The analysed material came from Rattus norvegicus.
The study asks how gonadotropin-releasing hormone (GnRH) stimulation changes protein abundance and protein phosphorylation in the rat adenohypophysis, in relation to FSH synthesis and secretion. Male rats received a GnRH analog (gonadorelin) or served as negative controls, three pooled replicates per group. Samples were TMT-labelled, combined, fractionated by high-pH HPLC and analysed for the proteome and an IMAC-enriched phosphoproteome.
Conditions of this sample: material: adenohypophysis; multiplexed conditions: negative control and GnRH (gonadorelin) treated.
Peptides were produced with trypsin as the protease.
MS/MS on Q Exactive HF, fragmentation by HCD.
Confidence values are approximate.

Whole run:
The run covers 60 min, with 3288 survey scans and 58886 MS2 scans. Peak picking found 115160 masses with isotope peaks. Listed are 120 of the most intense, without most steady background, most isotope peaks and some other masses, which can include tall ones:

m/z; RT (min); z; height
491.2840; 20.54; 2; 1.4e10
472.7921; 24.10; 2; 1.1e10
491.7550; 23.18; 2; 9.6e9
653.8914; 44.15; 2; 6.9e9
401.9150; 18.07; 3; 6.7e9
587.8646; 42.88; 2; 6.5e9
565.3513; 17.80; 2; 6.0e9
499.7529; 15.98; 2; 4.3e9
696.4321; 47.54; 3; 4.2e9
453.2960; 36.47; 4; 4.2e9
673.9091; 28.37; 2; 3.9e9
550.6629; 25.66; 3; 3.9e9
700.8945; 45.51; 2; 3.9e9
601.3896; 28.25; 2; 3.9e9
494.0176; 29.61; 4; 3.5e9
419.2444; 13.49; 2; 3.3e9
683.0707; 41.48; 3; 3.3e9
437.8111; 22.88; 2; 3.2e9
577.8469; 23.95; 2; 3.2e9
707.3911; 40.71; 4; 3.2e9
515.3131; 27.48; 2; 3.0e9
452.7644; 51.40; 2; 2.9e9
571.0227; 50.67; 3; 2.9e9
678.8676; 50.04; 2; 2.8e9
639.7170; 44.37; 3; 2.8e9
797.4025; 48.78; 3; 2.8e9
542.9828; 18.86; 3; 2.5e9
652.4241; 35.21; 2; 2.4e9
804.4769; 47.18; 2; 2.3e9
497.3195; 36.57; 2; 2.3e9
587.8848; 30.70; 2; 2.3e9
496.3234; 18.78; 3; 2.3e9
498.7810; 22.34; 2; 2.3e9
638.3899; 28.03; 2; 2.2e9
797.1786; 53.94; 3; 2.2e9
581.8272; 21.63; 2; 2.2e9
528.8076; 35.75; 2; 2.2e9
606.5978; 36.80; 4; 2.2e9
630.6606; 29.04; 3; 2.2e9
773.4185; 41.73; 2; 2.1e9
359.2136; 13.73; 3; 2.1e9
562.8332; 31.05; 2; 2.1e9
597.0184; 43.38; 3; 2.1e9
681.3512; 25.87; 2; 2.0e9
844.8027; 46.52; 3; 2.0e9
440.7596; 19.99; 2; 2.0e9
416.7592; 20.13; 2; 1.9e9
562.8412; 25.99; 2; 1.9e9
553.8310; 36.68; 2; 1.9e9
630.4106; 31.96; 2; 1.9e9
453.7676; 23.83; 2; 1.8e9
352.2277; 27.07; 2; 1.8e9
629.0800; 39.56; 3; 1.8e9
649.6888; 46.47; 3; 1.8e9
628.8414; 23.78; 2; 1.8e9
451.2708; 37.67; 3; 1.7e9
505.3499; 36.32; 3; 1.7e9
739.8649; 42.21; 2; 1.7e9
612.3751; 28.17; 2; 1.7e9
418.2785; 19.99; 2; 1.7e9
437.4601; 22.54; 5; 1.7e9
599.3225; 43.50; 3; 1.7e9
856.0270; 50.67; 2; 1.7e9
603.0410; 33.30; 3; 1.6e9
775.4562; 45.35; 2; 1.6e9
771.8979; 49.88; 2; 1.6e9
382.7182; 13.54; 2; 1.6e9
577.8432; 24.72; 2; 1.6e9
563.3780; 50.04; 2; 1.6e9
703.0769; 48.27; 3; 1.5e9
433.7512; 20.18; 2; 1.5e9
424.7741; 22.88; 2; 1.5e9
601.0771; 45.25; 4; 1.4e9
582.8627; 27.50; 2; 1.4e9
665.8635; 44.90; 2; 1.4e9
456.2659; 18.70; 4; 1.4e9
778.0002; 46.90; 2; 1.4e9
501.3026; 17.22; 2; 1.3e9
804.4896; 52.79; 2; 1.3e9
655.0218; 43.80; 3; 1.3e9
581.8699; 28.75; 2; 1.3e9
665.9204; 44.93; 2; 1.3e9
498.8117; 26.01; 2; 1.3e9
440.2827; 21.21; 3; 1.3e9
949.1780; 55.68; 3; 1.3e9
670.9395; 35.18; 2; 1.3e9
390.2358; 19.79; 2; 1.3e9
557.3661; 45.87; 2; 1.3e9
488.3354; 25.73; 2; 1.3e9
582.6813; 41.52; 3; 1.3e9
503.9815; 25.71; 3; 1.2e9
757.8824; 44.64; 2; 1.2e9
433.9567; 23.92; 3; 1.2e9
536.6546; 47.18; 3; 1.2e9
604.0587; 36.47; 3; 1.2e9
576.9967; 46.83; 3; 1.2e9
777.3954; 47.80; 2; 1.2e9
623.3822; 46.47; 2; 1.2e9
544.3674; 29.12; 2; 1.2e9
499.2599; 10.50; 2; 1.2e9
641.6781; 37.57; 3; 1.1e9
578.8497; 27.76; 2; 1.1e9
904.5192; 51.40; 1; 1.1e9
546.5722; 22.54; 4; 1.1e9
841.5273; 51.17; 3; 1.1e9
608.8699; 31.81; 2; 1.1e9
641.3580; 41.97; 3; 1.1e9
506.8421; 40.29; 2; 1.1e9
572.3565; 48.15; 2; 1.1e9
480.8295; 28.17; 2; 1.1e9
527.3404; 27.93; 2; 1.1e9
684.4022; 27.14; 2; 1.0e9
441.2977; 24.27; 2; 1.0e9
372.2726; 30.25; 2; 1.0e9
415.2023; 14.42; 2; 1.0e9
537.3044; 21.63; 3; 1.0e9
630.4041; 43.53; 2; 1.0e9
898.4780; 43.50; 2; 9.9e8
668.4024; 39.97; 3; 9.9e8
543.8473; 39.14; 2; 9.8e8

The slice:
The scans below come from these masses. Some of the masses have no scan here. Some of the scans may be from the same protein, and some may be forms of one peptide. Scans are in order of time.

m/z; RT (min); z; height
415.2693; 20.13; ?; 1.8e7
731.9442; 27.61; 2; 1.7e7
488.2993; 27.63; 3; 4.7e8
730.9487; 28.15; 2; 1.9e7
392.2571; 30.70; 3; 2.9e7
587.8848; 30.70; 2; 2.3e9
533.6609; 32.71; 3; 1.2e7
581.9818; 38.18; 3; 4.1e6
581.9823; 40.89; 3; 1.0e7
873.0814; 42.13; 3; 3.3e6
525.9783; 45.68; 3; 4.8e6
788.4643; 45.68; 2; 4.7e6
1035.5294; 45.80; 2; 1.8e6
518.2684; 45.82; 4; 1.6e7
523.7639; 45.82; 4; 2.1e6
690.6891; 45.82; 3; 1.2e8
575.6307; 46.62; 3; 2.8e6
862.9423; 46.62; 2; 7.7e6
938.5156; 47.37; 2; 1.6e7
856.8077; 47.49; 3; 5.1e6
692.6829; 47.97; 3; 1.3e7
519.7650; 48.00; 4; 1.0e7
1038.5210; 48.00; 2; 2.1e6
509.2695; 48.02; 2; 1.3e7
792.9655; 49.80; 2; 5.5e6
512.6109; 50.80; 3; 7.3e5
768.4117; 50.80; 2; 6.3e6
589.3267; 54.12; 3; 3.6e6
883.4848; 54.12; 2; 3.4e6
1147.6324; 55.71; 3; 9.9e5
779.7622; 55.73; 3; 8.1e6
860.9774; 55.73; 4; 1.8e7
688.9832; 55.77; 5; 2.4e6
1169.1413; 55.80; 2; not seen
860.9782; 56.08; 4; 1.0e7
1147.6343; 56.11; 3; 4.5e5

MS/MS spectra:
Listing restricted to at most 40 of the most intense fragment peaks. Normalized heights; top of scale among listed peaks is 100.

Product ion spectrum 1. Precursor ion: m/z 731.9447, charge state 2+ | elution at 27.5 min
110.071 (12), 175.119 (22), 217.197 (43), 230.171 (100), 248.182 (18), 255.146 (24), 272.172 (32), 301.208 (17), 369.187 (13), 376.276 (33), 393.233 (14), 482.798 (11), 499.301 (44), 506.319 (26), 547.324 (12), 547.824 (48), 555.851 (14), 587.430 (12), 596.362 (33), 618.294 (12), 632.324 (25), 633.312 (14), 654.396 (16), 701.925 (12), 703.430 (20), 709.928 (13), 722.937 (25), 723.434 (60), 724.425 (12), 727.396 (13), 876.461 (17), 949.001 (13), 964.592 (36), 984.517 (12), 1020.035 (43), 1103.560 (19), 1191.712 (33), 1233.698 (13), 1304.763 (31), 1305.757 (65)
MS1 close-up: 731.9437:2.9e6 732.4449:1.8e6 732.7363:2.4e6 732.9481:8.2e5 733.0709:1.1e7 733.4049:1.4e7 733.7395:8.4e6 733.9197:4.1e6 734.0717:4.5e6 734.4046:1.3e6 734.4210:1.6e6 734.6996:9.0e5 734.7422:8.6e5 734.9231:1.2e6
Candidates, best first:
1. [+229.1629]-K[+229.1629]TFEINPR (98%)
From: Endoplasmin (Hsp90b1, Q66HD0)
Marked peaks:
y1	175.119
intact tag	230.171
y2-NH3	255.146
y2	272.172
y3-NH3	369.187
b4++	482.798
y4	499.301
b1	587.430
b6++	596.362
precursor-H2O++	722.937
precursor-NH3++	723.434
y7	876.461
b4	964.592
b6	1191.712

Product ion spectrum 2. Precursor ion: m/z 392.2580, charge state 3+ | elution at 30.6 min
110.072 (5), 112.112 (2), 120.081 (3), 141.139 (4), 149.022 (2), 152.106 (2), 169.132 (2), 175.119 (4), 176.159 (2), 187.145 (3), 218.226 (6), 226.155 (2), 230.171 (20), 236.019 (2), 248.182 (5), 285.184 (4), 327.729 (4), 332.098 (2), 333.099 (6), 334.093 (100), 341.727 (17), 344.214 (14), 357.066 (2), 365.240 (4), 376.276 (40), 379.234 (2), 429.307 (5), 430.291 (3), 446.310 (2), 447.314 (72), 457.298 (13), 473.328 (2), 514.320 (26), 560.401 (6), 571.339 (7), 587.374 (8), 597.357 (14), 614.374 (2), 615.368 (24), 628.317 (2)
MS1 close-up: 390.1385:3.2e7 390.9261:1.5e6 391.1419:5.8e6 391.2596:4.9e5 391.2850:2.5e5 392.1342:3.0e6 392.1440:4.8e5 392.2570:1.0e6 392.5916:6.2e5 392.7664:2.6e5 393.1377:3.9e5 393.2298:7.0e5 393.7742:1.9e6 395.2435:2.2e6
Candidates, best first:
1. [+229.1629]-NLGTIAK[+229.1629] (99%)
From: Endoplasmin (Hsp90b1, Q66HD0) (or a close relative)
Marked peaks:
intact tag	230.171
b1	344.214
y1	376.276
a2	429.307
y2-NH3	430.291
y2	447.314
b2	457.298
b3	514.320
y3	560.401
a4	587.374
b4-H2O	597.357
b4	615.368

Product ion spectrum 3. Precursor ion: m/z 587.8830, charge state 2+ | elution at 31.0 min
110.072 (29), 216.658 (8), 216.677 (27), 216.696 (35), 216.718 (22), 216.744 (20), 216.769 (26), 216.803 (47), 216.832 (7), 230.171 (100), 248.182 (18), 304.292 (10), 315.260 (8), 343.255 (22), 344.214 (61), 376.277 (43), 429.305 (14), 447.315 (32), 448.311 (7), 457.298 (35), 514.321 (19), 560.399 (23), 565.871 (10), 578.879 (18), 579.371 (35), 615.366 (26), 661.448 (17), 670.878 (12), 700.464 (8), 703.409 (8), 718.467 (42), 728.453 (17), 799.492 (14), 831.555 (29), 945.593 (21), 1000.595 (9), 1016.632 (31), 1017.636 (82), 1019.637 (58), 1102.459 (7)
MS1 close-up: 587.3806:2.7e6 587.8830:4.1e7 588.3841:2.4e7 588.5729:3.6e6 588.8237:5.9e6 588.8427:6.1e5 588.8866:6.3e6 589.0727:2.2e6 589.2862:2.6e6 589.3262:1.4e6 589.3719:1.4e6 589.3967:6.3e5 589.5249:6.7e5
Same neutral mass as scan 2, at another charge and at about the same time. Shared peaks include that scan's b1, b2, b3, b4, y1, y2 and y3.
Candidates, best first:
1. [+229.1629]-NLGTIAK[+229.1629] (99%)
From: Endoplasmin (Hsp90b1, Q66HD0) (or a close relative)
Marked peaks:
intact tag	230.171
b1	344.214
y1	376.277
a2	429.305
y2	447.315
b2	457.298
b3	514.321
y3	560.399
precursor-H2O++	578.879
precursor-NH3++	579.371
b4	615.366
y4	661.448
y5-H2O	700.464
y5	718.467
b5	728.453
b6	799.492
y6	831.555

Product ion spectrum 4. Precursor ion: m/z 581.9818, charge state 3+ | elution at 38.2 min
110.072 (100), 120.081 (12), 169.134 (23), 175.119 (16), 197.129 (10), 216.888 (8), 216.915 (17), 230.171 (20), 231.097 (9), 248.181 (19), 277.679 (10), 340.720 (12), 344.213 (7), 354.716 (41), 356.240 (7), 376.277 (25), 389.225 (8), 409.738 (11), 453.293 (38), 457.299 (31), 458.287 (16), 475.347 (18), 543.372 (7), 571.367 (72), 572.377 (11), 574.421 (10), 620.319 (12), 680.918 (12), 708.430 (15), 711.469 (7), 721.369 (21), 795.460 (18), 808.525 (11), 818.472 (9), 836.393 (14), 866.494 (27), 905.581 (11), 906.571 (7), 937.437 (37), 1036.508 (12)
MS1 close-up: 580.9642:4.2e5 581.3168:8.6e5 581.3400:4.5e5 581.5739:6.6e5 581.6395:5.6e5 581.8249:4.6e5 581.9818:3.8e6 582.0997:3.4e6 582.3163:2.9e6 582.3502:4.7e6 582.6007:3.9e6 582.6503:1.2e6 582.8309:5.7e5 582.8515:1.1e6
Candidates, best first: none found

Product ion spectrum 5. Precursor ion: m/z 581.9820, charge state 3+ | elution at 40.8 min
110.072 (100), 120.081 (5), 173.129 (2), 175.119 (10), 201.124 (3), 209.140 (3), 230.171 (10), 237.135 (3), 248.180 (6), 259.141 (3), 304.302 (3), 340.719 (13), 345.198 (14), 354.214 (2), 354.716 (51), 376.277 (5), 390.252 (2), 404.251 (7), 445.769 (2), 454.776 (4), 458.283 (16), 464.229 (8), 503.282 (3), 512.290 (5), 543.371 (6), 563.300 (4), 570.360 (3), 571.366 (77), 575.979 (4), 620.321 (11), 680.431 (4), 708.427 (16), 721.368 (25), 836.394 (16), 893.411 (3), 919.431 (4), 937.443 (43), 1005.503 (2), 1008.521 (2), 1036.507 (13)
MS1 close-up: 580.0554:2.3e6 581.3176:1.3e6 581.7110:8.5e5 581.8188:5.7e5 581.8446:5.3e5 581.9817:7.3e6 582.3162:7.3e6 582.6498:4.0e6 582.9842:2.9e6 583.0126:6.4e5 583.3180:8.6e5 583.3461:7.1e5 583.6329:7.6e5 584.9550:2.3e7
Candidates, best first:
1. [+229.1629]-N[+0.9840]LLHVTDTGVGMTR (99%)
From: Endoplasmin (Hsp90b1, Q66HD0)
Marked peaks:
imm H	110.072
int(VT-CO)	173.129
y1	175.119
int(VT)	201.124
int(HV-CO)	209.140
intact tag	230.171
int(HV)	237.135
y2-NH3	259.141
b1	345.198
b4++	354.716
b5++	404.251
b6-H2O++	445.769
b6++	454.776
b2	458.283
y4	464.229
b7-H2O++	503.282
b7++	512.290
a3	543.371
y5	563.300
b3	571.366
precursor-H2O+++	575.979
y6	620.321
a4	680.431
b4	708.427
y7	721.368
y8	836.394
y9-H2O	919.431
y9	937.443
y10	1036.507

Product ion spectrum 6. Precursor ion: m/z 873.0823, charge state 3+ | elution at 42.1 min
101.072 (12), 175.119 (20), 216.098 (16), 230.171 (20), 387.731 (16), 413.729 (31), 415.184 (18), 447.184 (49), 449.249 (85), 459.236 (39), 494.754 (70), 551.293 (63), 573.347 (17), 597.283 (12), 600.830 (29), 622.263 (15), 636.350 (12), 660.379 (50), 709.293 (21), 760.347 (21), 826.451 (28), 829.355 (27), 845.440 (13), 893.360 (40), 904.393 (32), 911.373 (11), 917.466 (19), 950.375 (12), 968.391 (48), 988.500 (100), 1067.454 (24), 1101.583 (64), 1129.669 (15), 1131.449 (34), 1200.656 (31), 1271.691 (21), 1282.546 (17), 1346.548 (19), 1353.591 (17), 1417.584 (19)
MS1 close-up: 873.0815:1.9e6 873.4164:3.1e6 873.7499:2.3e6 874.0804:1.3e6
Candidates, best first:
1. [+229.1629]-LTESPC[+57.0215]ALVASQYGW[+15.9949]SGNM[+15.9949]ER (75%)
From: Endoplasmin (Hsp90b1, Q66HD0), if the peptide is right
Marked peaks:
imm Q	101.072
y1	175.119
int(SQ)	216.098
intact tag	230.171
int(TESP)	415.184
y7-H2O++	447.184
b3	573.347
y5	622.263
b4	660.379
y6	709.293
y7-H2O	893.360
y8-CH4SO	904.393
y7	911.373
b6	917.466
y8-H2O	950.375
y8	968.391
b7	988.500
y9-CH4SO	1067.454
b8	1101.583
y9	1131.449
b9	1200.656
b10	1271.691
y11-CH4SO	1282.546
y11	1346.548
y12-CH4SO	1353.591
y12	1417.584

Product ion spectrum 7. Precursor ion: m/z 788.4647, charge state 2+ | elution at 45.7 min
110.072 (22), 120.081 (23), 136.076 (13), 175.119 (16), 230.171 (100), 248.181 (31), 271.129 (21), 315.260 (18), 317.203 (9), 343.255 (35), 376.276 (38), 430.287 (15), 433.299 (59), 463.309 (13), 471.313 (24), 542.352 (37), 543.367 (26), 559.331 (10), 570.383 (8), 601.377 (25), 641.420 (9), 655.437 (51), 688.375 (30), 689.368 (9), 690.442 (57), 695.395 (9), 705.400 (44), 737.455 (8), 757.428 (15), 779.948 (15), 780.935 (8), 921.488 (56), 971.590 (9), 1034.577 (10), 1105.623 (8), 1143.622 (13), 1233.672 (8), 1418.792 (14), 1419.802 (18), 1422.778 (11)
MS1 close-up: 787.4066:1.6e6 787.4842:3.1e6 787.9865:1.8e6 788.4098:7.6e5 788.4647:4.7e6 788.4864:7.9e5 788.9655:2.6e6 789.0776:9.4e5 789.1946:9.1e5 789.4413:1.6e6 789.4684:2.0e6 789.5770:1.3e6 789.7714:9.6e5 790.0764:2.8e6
Candidates, best first:
1. [+229.1629]-IQALPEFDGK[+229.1629] (99%)
From: Endoplasmin (Hsp90b1, Q66HD0)
Marked peaks:
imm F	120.081
intact tag	230.171
a1	315.260
b1	343.255
y1	376.276
y2	433.299
b2	471.313
b3	542.352
b4	655.437
y4	695.395
precursor-NH3++	779.948
y6	921.488
y7	1034.577
y8	1105.623
b8	1143.622
y9	1233.672

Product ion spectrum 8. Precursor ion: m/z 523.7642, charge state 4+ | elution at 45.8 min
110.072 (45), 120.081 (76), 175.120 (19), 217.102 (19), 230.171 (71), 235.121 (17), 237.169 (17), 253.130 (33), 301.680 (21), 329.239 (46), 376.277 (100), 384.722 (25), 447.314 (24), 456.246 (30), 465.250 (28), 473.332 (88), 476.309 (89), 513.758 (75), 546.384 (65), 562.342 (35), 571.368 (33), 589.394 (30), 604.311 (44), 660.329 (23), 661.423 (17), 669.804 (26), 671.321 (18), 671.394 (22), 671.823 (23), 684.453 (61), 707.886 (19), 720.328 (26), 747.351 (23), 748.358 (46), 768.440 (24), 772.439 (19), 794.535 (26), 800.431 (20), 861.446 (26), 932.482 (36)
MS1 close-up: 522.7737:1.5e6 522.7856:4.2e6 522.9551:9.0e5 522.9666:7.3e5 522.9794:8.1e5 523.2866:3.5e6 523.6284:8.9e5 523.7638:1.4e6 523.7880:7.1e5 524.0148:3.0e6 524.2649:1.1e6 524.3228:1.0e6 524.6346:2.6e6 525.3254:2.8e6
Candidates, best first:
1. [+229.1629]-VFITDDFHDM[+15.9949]MPK[+229.1629] and a sodium ion in place of a proton (+21.982 Da), position not fixed by the fragments (55%)
2. [+229.1629]-VFITDDFHDMM[+15.9949]PK[+229.1629] + a sodium ion in place of a proton (+21.982 Da) (site open) (35%)
From: Endoplasmin (Hsp90b1, Q66HD0)
Marked peaks, taking the likeliest candidate:
imm H	110.072
imm F	120.081
intact tag	230.171
y2++	237.169
b1	329.239
y1	376.277
y2	473.332
b2	476.309
b3	589.394
b9++	671.321
b9++ isotope	671.823

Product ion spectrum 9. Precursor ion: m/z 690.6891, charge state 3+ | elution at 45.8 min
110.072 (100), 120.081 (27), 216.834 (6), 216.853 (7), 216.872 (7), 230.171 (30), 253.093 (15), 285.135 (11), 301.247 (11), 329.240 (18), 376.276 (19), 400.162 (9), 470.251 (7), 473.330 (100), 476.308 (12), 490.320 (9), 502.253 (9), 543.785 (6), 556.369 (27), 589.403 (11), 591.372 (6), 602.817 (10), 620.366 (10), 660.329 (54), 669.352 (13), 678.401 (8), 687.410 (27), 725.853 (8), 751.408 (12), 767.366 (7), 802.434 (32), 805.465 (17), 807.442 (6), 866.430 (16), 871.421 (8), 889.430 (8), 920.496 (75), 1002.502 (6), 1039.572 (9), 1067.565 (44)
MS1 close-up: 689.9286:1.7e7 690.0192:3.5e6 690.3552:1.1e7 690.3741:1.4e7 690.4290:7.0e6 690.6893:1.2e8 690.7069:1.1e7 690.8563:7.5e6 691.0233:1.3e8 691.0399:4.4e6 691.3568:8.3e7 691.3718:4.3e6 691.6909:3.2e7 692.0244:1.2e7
Candidates, best first:
1. [+229.1629]-VFITDDFHDMM[+15.9949]PK[+229.1629] (98%)
From: Endoplasmin (Hsp90b1, Q66HD0)
Marked peaks:
imm H	110.072
imm F	120.081
intact tag	230.171
int(HD)	253.093
int(FH)	285.135
a1	301.247
b1	329.240
y1	376.276
int(DFH)	400.162
y6-CH4SO++	470.251
y2	473.330
b2	476.308
y6++	502.253
y3-CH4SO	556.369
b8++	602.817
y3	620.366
b9++	660.329
precursor-CH4SO+++	669.352
y4-CH4SO	687.410
b10++	725.853
y4	751.408
y5-CH4SO	802.434
b5	805.465
y5	866.430
y12++	871.421
b6	920.496
a7	1039.572
b7	1067.565
Likely co-fragmented peptide: [+229.1629]-MSPNETLFLESTNK[+229.1629] (3+, m/z 690.37): y2 490.320, y3 591.372, y4 678.401, y5 807.442, b6 889.430

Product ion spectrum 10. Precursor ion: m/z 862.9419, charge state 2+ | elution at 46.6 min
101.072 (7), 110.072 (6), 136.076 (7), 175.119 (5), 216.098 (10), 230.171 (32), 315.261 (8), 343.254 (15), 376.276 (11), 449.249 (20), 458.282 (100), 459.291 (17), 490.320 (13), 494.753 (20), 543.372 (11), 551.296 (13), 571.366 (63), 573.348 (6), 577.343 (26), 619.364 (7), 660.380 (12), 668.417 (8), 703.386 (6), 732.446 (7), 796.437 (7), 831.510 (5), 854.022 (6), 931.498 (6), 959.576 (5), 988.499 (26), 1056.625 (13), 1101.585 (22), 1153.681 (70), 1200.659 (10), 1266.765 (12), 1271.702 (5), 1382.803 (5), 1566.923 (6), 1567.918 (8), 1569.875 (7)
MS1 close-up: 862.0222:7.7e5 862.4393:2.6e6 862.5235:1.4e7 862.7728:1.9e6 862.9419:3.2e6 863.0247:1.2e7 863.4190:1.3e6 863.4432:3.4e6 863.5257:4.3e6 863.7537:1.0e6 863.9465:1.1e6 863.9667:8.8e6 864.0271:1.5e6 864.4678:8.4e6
Candidates, best first:
1. [+229.1629]-LTESPC[+57.0215]ALVASQYG (99%)
From: Endoplasmin (Hsp90b1, Q66HD0)
Marked peaks:
imm Q	101.072
imm Y	136.076
intact tag	230.171
a1	315.261
b1	343.254
b3	573.348
b4	660.380
b7	988.499
b8	1101.585
b9	1200.659
b10	1271.702

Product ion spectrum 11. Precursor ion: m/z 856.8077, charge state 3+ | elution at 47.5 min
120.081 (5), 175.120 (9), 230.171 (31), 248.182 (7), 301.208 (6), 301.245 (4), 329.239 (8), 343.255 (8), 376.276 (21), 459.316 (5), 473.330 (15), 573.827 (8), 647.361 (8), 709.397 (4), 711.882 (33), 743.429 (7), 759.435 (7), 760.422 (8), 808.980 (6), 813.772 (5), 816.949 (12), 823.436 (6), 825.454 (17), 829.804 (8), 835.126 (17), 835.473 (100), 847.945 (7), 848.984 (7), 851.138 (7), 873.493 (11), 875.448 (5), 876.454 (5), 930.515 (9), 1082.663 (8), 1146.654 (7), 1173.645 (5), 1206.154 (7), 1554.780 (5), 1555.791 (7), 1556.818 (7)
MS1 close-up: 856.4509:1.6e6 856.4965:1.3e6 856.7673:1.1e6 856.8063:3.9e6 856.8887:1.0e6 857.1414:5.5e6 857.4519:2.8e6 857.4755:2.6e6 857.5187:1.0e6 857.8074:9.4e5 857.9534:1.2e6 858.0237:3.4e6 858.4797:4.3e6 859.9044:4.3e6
Candidates, best first:
1. [+229.1629]-EATEK[+229.1629]EFEPLLNWM[+15.9949]K[+229.1629] (98%)
From: Endoplasmin (Hsp90b1, Q66HD0)
Marked peaks:
imm F	120.081
intact tag	230.171
y1	376.276
y2-CH4SO	459.316
b6++	573.827
b7++	647.361
y3	709.397
b8++	711.882
y4-CH4SO	759.435
b10++	816.949
y4	823.436
precursor-CH4SO+++	835.473
precursor-NH3+++	851.138
b11++	873.493
b12++	930.515
y7-CH4SO	1082.663
b6	1146.654

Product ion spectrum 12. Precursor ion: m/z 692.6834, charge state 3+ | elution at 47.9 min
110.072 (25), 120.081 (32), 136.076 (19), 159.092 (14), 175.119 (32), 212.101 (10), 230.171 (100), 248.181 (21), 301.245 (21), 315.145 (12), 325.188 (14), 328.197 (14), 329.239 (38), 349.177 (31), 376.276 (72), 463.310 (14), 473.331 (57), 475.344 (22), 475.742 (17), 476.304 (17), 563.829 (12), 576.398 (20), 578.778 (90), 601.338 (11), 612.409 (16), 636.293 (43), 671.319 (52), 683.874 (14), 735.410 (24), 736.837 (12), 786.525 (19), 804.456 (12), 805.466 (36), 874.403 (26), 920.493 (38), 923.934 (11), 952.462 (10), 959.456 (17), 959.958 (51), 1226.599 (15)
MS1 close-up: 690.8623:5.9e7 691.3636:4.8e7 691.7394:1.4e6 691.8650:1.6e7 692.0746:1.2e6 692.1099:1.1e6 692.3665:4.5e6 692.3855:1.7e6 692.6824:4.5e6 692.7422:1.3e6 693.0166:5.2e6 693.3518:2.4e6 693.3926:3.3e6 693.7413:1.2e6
Candidates, best first: no reliable match

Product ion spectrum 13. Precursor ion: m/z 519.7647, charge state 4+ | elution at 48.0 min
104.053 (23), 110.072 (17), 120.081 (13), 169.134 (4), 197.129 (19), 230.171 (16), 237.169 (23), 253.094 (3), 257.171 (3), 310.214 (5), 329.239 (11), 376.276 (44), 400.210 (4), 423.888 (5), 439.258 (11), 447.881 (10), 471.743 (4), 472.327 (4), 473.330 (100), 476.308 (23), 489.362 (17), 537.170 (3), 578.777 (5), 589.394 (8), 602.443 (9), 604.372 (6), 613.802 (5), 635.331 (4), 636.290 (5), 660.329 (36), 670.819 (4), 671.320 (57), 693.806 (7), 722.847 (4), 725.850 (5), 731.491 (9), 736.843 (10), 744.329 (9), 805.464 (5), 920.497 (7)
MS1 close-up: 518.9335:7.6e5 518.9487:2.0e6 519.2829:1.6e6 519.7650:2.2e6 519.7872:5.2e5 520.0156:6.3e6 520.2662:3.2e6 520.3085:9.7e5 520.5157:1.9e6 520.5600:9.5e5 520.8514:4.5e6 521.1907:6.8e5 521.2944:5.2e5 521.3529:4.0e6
Compared with scan 9, the neutral mass is about 5.98 Da heavier. Recurring here: that scan's b1, b2, b5, b6, y1 and y2.
Candidates, best first:
1. [+229.1629]-VFITDDFHDMMPK[+229.1629] and a sodium ion in place of a proton (+21.982 Da), position not fixed by the fragments (90%)
From: Endoplasmin (Hsp90b1, Q66HD0)
Marked peaks:
imm M	104.053
imm H	110.072
imm F	120.081
intact tag	230.171
y2++	237.169
b1	329.239
y1	376.276
y2	473.330
b2	476.308
int(DFHD[+21.9819])	537.170
y7++	578.777
b3	589.394
y3	604.372
y8++	636.290
b9++	671.320
y9++	693.806
b10++	736.843
y10++	744.329
b5	805.464
b6	920.497

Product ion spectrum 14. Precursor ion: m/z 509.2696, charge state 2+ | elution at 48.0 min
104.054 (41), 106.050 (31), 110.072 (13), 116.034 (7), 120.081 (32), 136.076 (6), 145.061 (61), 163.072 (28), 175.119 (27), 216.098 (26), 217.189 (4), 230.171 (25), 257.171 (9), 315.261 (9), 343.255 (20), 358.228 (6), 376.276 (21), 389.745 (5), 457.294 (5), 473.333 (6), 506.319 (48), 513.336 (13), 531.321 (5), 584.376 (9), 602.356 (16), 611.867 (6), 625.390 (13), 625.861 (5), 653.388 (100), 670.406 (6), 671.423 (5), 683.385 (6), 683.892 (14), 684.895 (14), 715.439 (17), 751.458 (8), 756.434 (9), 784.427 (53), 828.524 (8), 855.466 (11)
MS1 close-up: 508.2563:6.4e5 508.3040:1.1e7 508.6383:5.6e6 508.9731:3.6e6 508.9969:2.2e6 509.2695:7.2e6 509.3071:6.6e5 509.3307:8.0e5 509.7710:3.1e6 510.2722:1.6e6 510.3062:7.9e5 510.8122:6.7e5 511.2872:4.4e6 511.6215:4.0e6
Candidates, best first:
1. [+229.1629]-IYFMAGS (99%)
From: Endoplasmin (Hsp90b1, Q66HD0)
Marked peaks:
imm M	104.054
y1	106.050
imm F	120.081
imm Y	136.076
y2-H2O	145.061
y2	163.072
y3-H2O	216.098
intact tag	230.171
a1	315.261
b1	343.255
b2	506.319
a3	625.390
b3	653.388
a4	756.434
b4	784.427
b5	855.466

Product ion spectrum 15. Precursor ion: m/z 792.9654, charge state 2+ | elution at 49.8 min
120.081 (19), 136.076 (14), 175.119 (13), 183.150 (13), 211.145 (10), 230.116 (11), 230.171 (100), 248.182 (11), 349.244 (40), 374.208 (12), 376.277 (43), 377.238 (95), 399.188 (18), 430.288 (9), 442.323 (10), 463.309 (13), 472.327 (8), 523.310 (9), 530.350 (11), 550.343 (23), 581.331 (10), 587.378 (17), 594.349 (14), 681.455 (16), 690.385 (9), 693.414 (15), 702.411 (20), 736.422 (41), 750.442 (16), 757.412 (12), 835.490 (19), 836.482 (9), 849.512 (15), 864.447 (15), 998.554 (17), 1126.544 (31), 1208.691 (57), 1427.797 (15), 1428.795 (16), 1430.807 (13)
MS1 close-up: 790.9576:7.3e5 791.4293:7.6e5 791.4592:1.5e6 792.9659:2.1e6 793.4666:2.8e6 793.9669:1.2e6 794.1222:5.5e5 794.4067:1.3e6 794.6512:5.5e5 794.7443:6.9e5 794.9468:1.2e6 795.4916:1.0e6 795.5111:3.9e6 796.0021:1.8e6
Candidates, best first:
1. [+229.1629]-FPIYVWSSK[+229.1629] (99%)
From: Endoplasmin (Hsp90b1, Q66HD0)
Marked peaks:
imm F	120.081
imm Y	136.076
int(PI-CO)	183.150
int(PI)	211.145
intact tag	230.171
a1	349.244
int(PIY)	374.208
y1	376.277
b1	377.238
y2	463.309
y3	550.343
b3	587.378
y4	736.422
b4	750.442
y5	835.490
b5	849.512
y6	998.554
y8	1208.691

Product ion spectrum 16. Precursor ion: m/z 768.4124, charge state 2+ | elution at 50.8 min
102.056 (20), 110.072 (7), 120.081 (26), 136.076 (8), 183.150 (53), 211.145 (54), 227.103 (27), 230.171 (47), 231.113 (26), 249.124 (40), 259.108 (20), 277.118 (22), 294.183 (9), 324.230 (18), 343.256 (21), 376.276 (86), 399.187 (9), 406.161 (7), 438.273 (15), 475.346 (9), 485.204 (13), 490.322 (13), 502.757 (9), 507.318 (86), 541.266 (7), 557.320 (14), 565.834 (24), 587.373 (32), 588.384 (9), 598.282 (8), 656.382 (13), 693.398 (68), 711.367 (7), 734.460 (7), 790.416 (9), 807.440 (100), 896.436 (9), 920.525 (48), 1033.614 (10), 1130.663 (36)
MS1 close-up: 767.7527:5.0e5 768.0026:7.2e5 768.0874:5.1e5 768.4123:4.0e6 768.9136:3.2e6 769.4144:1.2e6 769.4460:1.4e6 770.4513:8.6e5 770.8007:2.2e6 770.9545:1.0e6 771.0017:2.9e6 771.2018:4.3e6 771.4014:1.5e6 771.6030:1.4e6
Candidates, best first:
1. EFEPLLNWMK[+229.1629] (99%)
From: Endoplasmin (Hsp90b1, Q66HD0)
Marked peaks:
a1	102.056
imm F	120.081
int(PL-CO)	183.150
int(PL)	211.145
int(EP)	227.103
intact tag	230.171
a2	249.124
b2-H2O	259.108
b2	277.118
int(PLL)	324.230
y1	376.276
b3	406.161
int(PLLN)	438.273
b4-H2O	485.204
y2	507.318
y7-NH3++	557.320
y7++	565.834
y3	693.398
b6-H2O	711.367
y4-NH3	790.416
y4	807.440
y5	920.525
y6	1033.614
y7	1130.663

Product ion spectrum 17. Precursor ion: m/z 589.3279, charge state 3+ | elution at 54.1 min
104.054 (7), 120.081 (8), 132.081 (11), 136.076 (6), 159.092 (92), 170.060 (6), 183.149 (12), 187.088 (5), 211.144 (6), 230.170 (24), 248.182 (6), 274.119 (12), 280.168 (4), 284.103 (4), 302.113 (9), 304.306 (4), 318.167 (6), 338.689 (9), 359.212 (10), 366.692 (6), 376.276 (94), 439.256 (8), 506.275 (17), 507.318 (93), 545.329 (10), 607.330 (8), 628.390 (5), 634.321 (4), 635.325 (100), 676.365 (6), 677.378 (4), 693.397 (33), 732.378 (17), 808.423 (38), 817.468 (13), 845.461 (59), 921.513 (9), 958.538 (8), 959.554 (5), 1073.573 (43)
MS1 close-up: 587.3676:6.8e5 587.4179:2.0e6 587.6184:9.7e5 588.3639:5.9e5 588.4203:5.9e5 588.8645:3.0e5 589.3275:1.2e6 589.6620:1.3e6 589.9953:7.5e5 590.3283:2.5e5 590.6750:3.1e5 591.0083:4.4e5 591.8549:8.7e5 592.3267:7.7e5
Against scan 16, this peptide measures about 230.15 Da heavier. Recurring here: that scan's y1, y2 and y3.
Candidates, best first:
1. [+229.1629]-EFEPLLN[+0.9840]WMK[+229.1629] (99%)
From: Endoplasmin (Hsp90b1, Q66HD0)
Marked peaks:
imm M	104.054
imm F	120.081
imm W	159.092
int(PL-CO)	183.149
int(PL)	211.144
intact tag	230.170
int(N[+0.9840]W-CO)	274.119
int(N[+0.9840]W)	302.113
y3-NH3++	338.689
b1	359.212
y1	376.276
int(PLLN[+0.9840])	439.256
y2	507.318
a3	607.330
b3	635.325
y3-NH3	676.365
y3	693.397
b4	732.378
y4	808.423
a5	817.468
b5	845.461
y5	921.513
b6	958.538
b7	1073.573

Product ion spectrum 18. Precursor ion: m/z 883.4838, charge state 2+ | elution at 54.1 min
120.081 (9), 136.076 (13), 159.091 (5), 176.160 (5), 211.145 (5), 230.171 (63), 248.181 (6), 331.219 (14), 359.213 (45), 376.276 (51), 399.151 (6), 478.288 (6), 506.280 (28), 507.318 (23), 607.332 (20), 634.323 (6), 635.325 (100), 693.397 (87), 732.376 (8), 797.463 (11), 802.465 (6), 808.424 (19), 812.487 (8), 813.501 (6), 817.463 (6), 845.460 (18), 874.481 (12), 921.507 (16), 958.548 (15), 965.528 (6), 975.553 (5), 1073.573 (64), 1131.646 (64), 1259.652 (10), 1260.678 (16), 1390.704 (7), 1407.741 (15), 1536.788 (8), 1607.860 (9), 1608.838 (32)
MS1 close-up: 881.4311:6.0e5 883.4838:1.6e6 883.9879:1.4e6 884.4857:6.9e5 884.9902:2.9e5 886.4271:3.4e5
The same neutral mass as scan 17, in a different charge state and at about the same time. Recurring here: scan 17's b5, b6, b7, y1, y2, y3, y4 and y5.
Candidates, best first:
1. [+229.1629]-EFEPLLN[+0.9840]WMK[+229.1629] (99%)
From: Endoplasmin (Hsp90b1, Q66HD0)
Marked peaks:
imm F	120.081
imm W	159.091
int(PL)	211.145
intact tag	230.171
a1	331.219
b1	359.213
y1	376.276
a2	478.288
b2	506.280
y2	507.318
a3	607.332
b3	635.325
y3	693.397
b4	732.376
y4	808.424
a5	817.463
b5	845.460
precursor-H2O++	874.481
y5	921.507
b6	958.548
b7	1073.573
y7	1131.646
b8	1259.652
y8	1260.678
b9	1390.704

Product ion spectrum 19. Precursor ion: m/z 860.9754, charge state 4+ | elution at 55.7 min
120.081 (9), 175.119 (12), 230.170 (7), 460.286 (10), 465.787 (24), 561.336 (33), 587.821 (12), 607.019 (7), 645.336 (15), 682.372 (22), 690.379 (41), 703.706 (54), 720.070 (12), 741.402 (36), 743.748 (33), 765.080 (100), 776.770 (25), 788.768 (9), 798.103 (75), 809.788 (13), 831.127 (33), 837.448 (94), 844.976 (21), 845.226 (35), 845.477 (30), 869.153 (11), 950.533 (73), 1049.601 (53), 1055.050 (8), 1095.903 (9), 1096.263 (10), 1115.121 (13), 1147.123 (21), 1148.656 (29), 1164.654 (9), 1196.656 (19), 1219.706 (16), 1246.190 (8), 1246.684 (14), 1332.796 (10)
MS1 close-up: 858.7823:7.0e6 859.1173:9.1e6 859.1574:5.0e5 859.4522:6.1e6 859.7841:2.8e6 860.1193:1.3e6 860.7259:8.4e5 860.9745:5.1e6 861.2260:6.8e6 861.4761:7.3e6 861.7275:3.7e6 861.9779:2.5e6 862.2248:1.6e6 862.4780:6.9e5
Candidates, best first:
1. [+229.1629]-VK[+229.1629]EDEDDK[+229.1629]TVM[+15.9949]DLAVVLFETATLR (99%)
From: Endoplasmin (Hsp90b1, Q66HD0)
Marked peaks:
imm F	120.081
y1	175.119
intact tag	230.170
y4	460.286
b4++	465.787
y5	561.336
b6++	587.821
b7++	645.336
y6	690.379
b12+++	703.706
b13+++	741.402
b14+++	765.080
b15+++	798.103
b16+++	831.127
y7	837.448
precursor-CH4SO++++	844.976
precursor-CH4SO++++ isotope	845.226
precursor-CH4SO++++ 2nd isotope	845.477
y8	950.533
y9	1049.601
b12++	1055.050
b14++	1147.123
b15++	1196.656
y11	1219.706
b16++	1246.190
b16++ isotope	1246.684
y12	1332.796

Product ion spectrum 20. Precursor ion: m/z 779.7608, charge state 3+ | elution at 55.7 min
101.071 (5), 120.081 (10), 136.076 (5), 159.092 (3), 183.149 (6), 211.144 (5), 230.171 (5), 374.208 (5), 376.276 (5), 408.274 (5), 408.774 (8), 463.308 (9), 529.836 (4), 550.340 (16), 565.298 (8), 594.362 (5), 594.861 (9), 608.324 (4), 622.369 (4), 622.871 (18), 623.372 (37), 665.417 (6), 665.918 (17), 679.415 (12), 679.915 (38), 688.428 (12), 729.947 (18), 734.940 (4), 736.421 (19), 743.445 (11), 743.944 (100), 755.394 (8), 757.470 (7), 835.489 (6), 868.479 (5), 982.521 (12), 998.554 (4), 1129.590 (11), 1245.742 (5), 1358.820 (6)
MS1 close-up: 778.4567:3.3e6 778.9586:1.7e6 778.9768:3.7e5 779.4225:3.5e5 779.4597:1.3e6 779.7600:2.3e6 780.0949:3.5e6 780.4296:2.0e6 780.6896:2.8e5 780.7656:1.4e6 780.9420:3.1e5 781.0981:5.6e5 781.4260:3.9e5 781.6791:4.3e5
Against scan 15, the neutral mass is about 752.34 Da heavier. Shared peaks include scan 15's y1, y2, y3, y4, y5 and y6. Shifted by that mass: that scan's b1 to 1129.590 (b7 here).
Candidates, best first:
1. [+229.1629]-YSQFINFPIYVWSSK[+229.1629] (99%)
From: Endoplasmin (Hsp90b1, Q66HD0)
Marked peaks:
imm Q	101.071
imm F	120.081
imm Y	136.076
imm W	159.092
intact tag	230.171
int(PIY)	374.208
y1	376.276
y2	463.308
y3	550.340
b3	608.324
y4	736.421
b4	755.394
y5	835.489
b5	868.479
b6	982.521
y6	998.554
b7	1129.590

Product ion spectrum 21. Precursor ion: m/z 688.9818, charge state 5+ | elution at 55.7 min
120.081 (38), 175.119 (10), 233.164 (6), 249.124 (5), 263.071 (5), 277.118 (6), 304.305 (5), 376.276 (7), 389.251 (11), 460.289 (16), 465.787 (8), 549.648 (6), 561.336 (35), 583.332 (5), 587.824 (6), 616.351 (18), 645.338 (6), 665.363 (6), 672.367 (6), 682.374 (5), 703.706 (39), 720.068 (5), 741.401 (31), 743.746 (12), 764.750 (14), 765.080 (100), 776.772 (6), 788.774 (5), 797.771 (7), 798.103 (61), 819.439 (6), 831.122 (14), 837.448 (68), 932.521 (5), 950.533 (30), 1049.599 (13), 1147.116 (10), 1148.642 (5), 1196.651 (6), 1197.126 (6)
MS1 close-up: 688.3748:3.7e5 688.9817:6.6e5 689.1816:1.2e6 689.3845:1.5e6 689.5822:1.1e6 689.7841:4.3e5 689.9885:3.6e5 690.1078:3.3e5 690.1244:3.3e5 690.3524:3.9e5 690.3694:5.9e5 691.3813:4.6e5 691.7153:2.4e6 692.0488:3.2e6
Same neutral mass as scan 19, at another charge and at about the same time. Recurring here: that scan's b15+++, b16+++, y1, y4, y5, y7, y8 and y9.
Candidates, best first:
1. [+229.1629]-VK[+229.1629]EDEDDK[+229.1629]TVM[+15.9949]DLAVVLFETATLR (99%)
From: Endoplasmin (Hsp90b1, Q66HD0)
Marked peaks:
imm F	120.081
y1	175.119
int(FE-CO)	249.124
int(M[+15.9949]D)	263.071
int(FE)	277.118
y3	389.251
y4	460.289
b4++	465.787
b8+++	549.648
y5	561.336
b9+++	583.332
b6++	587.824
b10+++	616.351
b7++	645.338
b11+++	665.363
y6-H2O	672.367
b12+++	703.706
b13+++	741.401
b14+++	765.080
b15+++	798.103
y7-H2O	819.439
b16+++	831.122
y7	837.448
y8-H2O	932.521
y8	950.533
y9	1049.599
b14++	1147.116
b15++	1196.651

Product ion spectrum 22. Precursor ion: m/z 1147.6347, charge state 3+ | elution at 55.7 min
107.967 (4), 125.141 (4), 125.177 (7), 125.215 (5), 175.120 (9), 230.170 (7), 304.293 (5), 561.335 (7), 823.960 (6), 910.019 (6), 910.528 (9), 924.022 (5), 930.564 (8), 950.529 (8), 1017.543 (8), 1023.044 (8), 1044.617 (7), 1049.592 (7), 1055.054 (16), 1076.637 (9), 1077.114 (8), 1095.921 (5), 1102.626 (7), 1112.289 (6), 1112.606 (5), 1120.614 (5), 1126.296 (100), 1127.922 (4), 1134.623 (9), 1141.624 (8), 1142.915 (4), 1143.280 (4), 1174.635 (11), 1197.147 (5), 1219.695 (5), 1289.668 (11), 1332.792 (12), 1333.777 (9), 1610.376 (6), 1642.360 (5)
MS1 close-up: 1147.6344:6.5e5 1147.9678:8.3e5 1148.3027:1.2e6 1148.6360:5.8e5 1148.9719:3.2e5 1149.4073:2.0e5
Same neutral mass as scan 21, in a different charge state and at about the same time. The peaks in common include scan 21's y1, y5, y8 and y9.
Candidates, best first:
1. [+229.1629]-VK[+229.1629]EDEDDK[+229.1629]TVM[+15.9949]DLAVVLFETATLR (90%)
From: Endoplasmin (Hsp90b1, Q66HD0)
Marked peaks:
y1	175.120
intact tag	230.170
y5	561.335
b8++	823.960
b10++	924.022
b4	930.564
y8	950.529
y9	1049.592
b12++	1055.054
precursor-CH4SO+++	1126.296
precursor-H2O+++	1141.624
b6	1174.635
y11	1219.695
b7	1289.668
y12	1332.792

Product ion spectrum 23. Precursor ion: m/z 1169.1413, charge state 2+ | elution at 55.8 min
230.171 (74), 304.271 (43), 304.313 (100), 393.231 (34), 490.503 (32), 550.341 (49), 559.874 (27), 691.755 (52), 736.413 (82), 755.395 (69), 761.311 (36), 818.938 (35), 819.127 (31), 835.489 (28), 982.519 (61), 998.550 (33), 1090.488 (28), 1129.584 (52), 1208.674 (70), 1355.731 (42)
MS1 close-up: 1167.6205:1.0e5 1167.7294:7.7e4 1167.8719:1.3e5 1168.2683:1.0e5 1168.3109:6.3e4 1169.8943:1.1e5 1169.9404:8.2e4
Same neutral mass as scan 20, at another charge and at about the same time. Shared peaks include that scan's b4, b6, b7, y3, y4, y5 and y6.
Candidates, best first:
1. [+229.1629]-YSQFINFPIYVWSSK[+229.1629] (99%)
From: Endoplasmin (Hsp90b1, Q66HD0)
Marked peaks:
intact tag	230.171
b1	393.231
y3	550.341
y4	736.413
b4	755.395
y5	835.489
b6	982.519
y6	998.550
b7	1129.584
y8	1208.674
y9	1355.731

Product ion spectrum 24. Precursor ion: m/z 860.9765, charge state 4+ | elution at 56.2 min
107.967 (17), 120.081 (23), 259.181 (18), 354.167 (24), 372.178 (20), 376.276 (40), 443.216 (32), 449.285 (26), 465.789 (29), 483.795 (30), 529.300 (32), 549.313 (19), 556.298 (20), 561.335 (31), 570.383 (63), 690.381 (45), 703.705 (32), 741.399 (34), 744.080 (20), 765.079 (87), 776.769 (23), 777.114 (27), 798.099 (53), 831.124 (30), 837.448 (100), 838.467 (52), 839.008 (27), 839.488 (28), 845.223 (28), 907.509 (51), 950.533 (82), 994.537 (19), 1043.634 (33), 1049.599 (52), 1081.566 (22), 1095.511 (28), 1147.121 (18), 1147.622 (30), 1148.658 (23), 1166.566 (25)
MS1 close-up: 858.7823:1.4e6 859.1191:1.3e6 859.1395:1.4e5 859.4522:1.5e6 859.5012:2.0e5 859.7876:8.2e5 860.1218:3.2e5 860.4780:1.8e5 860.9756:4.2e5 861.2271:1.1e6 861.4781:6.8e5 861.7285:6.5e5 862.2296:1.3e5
Same neutral mass as scan 21, in a different charge state. Shared peaks include scan 21's b14++, b14+++, b15+++, b16+++, y5, y7, y8 and y9.
Candidates, best first:
1. [+229.1629]-VK[+229.1629]EDEDDK[+229.1629]TVM[+15.9949]DLAVVLFETATLR (90%)
From: Endoplasmin (Hsp90b1, Q66HD0)
Marked peaks:
imm F	120.081
b4++	465.789
y5	561.335
y6	690.381
b12+++	703.705
b13+++	741.399
b14+++	765.079
b15+++	798.099
b16+++	831.124
y7	837.448
y15-H2O++	838.467
y8	950.533
b20+++	994.537
y9	1049.599
b14++	1147.121
b14++ isotope	1147.622
y10	1148.658

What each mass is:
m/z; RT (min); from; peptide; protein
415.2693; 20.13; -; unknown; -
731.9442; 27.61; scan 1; [+229.1629]-K[+229.1629]TFEINPR; Hsp90b1
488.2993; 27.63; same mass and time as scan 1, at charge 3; [+229.1629]-K[+229.1629]TFEINPR; Hsp90b1
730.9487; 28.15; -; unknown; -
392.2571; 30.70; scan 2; [+229.1629]-NLGTIAK[+229.1629]; Hsp90b1 (or a close relative)
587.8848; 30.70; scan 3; [+229.1629]-NLGTIAK[+229.1629]; Hsp90b1 (or a close relative)
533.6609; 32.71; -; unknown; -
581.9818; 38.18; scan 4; unknown; -
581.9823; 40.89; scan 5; [+229.1629]-N[+0.9840]LLHVTDTGVGMTR; Hsp90b1
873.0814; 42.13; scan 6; [+229.1629]-LTESPC[+57.0215]ALVASQYGW[+15.9949]SGNM[+15.9949]ER (uncertain); Hsp90b1, if the peptide is right
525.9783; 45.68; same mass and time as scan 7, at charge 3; [+229.1629]-IQALPEFDGK[+229.1629]; Hsp90b1
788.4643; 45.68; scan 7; [+229.1629]-IQALPEFDGK[+229.1629]; Hsp90b1
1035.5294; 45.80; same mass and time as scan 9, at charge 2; [+229.1629]-VFITDDFHDMM[+15.9949]PK[+229.1629]; Hsp90b1
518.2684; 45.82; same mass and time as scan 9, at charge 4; [+229.1629]-VFITDDFHDMM[+15.9949]PK[+229.1629]; Hsp90b1
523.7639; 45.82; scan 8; [+229.1629]-VFITDDFHDM[+15.9949]MPK[+229.1629] with a sodium ion in place of a proton (+21.982 Da) (unlocalised) (site uncertain); Hsp90b1
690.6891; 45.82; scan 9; [+229.1629]-VFITDDFHDMM[+15.9949]PK[+229.1629]; Hsp90b1
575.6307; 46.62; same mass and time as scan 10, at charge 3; [+229.1629]-LTESPC[+57.0215]ALVASQYG; Hsp90b1
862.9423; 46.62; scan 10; [+229.1629]-LTESPC[+57.0215]ALVASQYG; Hsp90b1
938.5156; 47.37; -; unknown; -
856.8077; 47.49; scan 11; [+229.1629]-EATEK[+229.1629]EFEPLLNWM[+15.9949]K[+229.1629]; Hsp90b1
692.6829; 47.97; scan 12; unknown; -
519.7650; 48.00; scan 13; [+229.1629]-VFITDDFHDMMPK[+229.1629] with a sodium ion in place of a proton (+21.982 Da) (unlocalised); Hsp90b1
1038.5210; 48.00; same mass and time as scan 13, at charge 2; [+229.1629]-VFITDDFHDMMPK[+229.1629] plus a sodium ion in place of a proton (+21.982 Da), site not determined; Hsp90b1
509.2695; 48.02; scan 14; [+229.1629]-IYFMAGS; Hsp90b1
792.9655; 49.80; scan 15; [+229.1629]-FPIYVWSSK[+229.1629]; Hsp90b1
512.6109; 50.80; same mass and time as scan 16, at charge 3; EFEPLLNWMK[+229.1629]; Hsp90b1
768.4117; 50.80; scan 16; EFEPLLNWMK[+229.1629]; Hsp90b1
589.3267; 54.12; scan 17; [+229.1629]-EFEPLLN[+0.9840]WMK[+229.1629]; Hsp90b1
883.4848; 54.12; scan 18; [+229.1629]-EFEPLLN[+0.9840]WMK[+229.1629]; Hsp90b1
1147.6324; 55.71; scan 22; [+229.1629]-VK[+229.1629]EDEDDK[+229.1629]TVM[+15.9949]DLAVVLFETATLR; Hsp90b1
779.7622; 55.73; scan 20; [+229.1629]-YSQFINFPIYVWSSK[+229.1629]; Hsp90b1
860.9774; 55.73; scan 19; [+229.1629]-VK[+229.1629]EDEDDK[+229.1629]TVM[+15.9949]DLAVVLFETATLR; Hsp90b1
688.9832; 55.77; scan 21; [+229.1629]-VK[+229.1629]EDEDDK[+229.1629]TVM[+15.9949]DLAVVLFETATLR; Hsp90b1
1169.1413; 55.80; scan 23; [+229.1629]-YSQFINFPIYVWSSK[+229.1629]; Hsp90b1
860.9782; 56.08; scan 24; [+229.1629]-VK[+229.1629]EDEDDK[+229.1629]TVM[+15.9949]DLAVVLFETATLR; Hsp90b1
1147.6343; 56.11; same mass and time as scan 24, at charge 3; [+229.1629]-VK[+229.1629]EDEDDK[+229.1629]TVM[+15.9949]DLAVVLFETATLR; Hsp90b1

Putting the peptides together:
- Scans 1, 2, 3, 5, 7, 8, 9, 10, 11, 13, 14, 15, 16, 17, 18, 19, 20, 21, 22, 23 and 24: 12 peptides of Endoplasmin (Hsp90b1, Q66HD0). These scans cover residues 143-156, 162-168, 271-285, 416-428, 538-544, 577-586, 609-623, 640-653, 683-690 and 701-724 of its 804 residues. 1 of the peptides could also come from a close relative. Scan 6 may belong here too.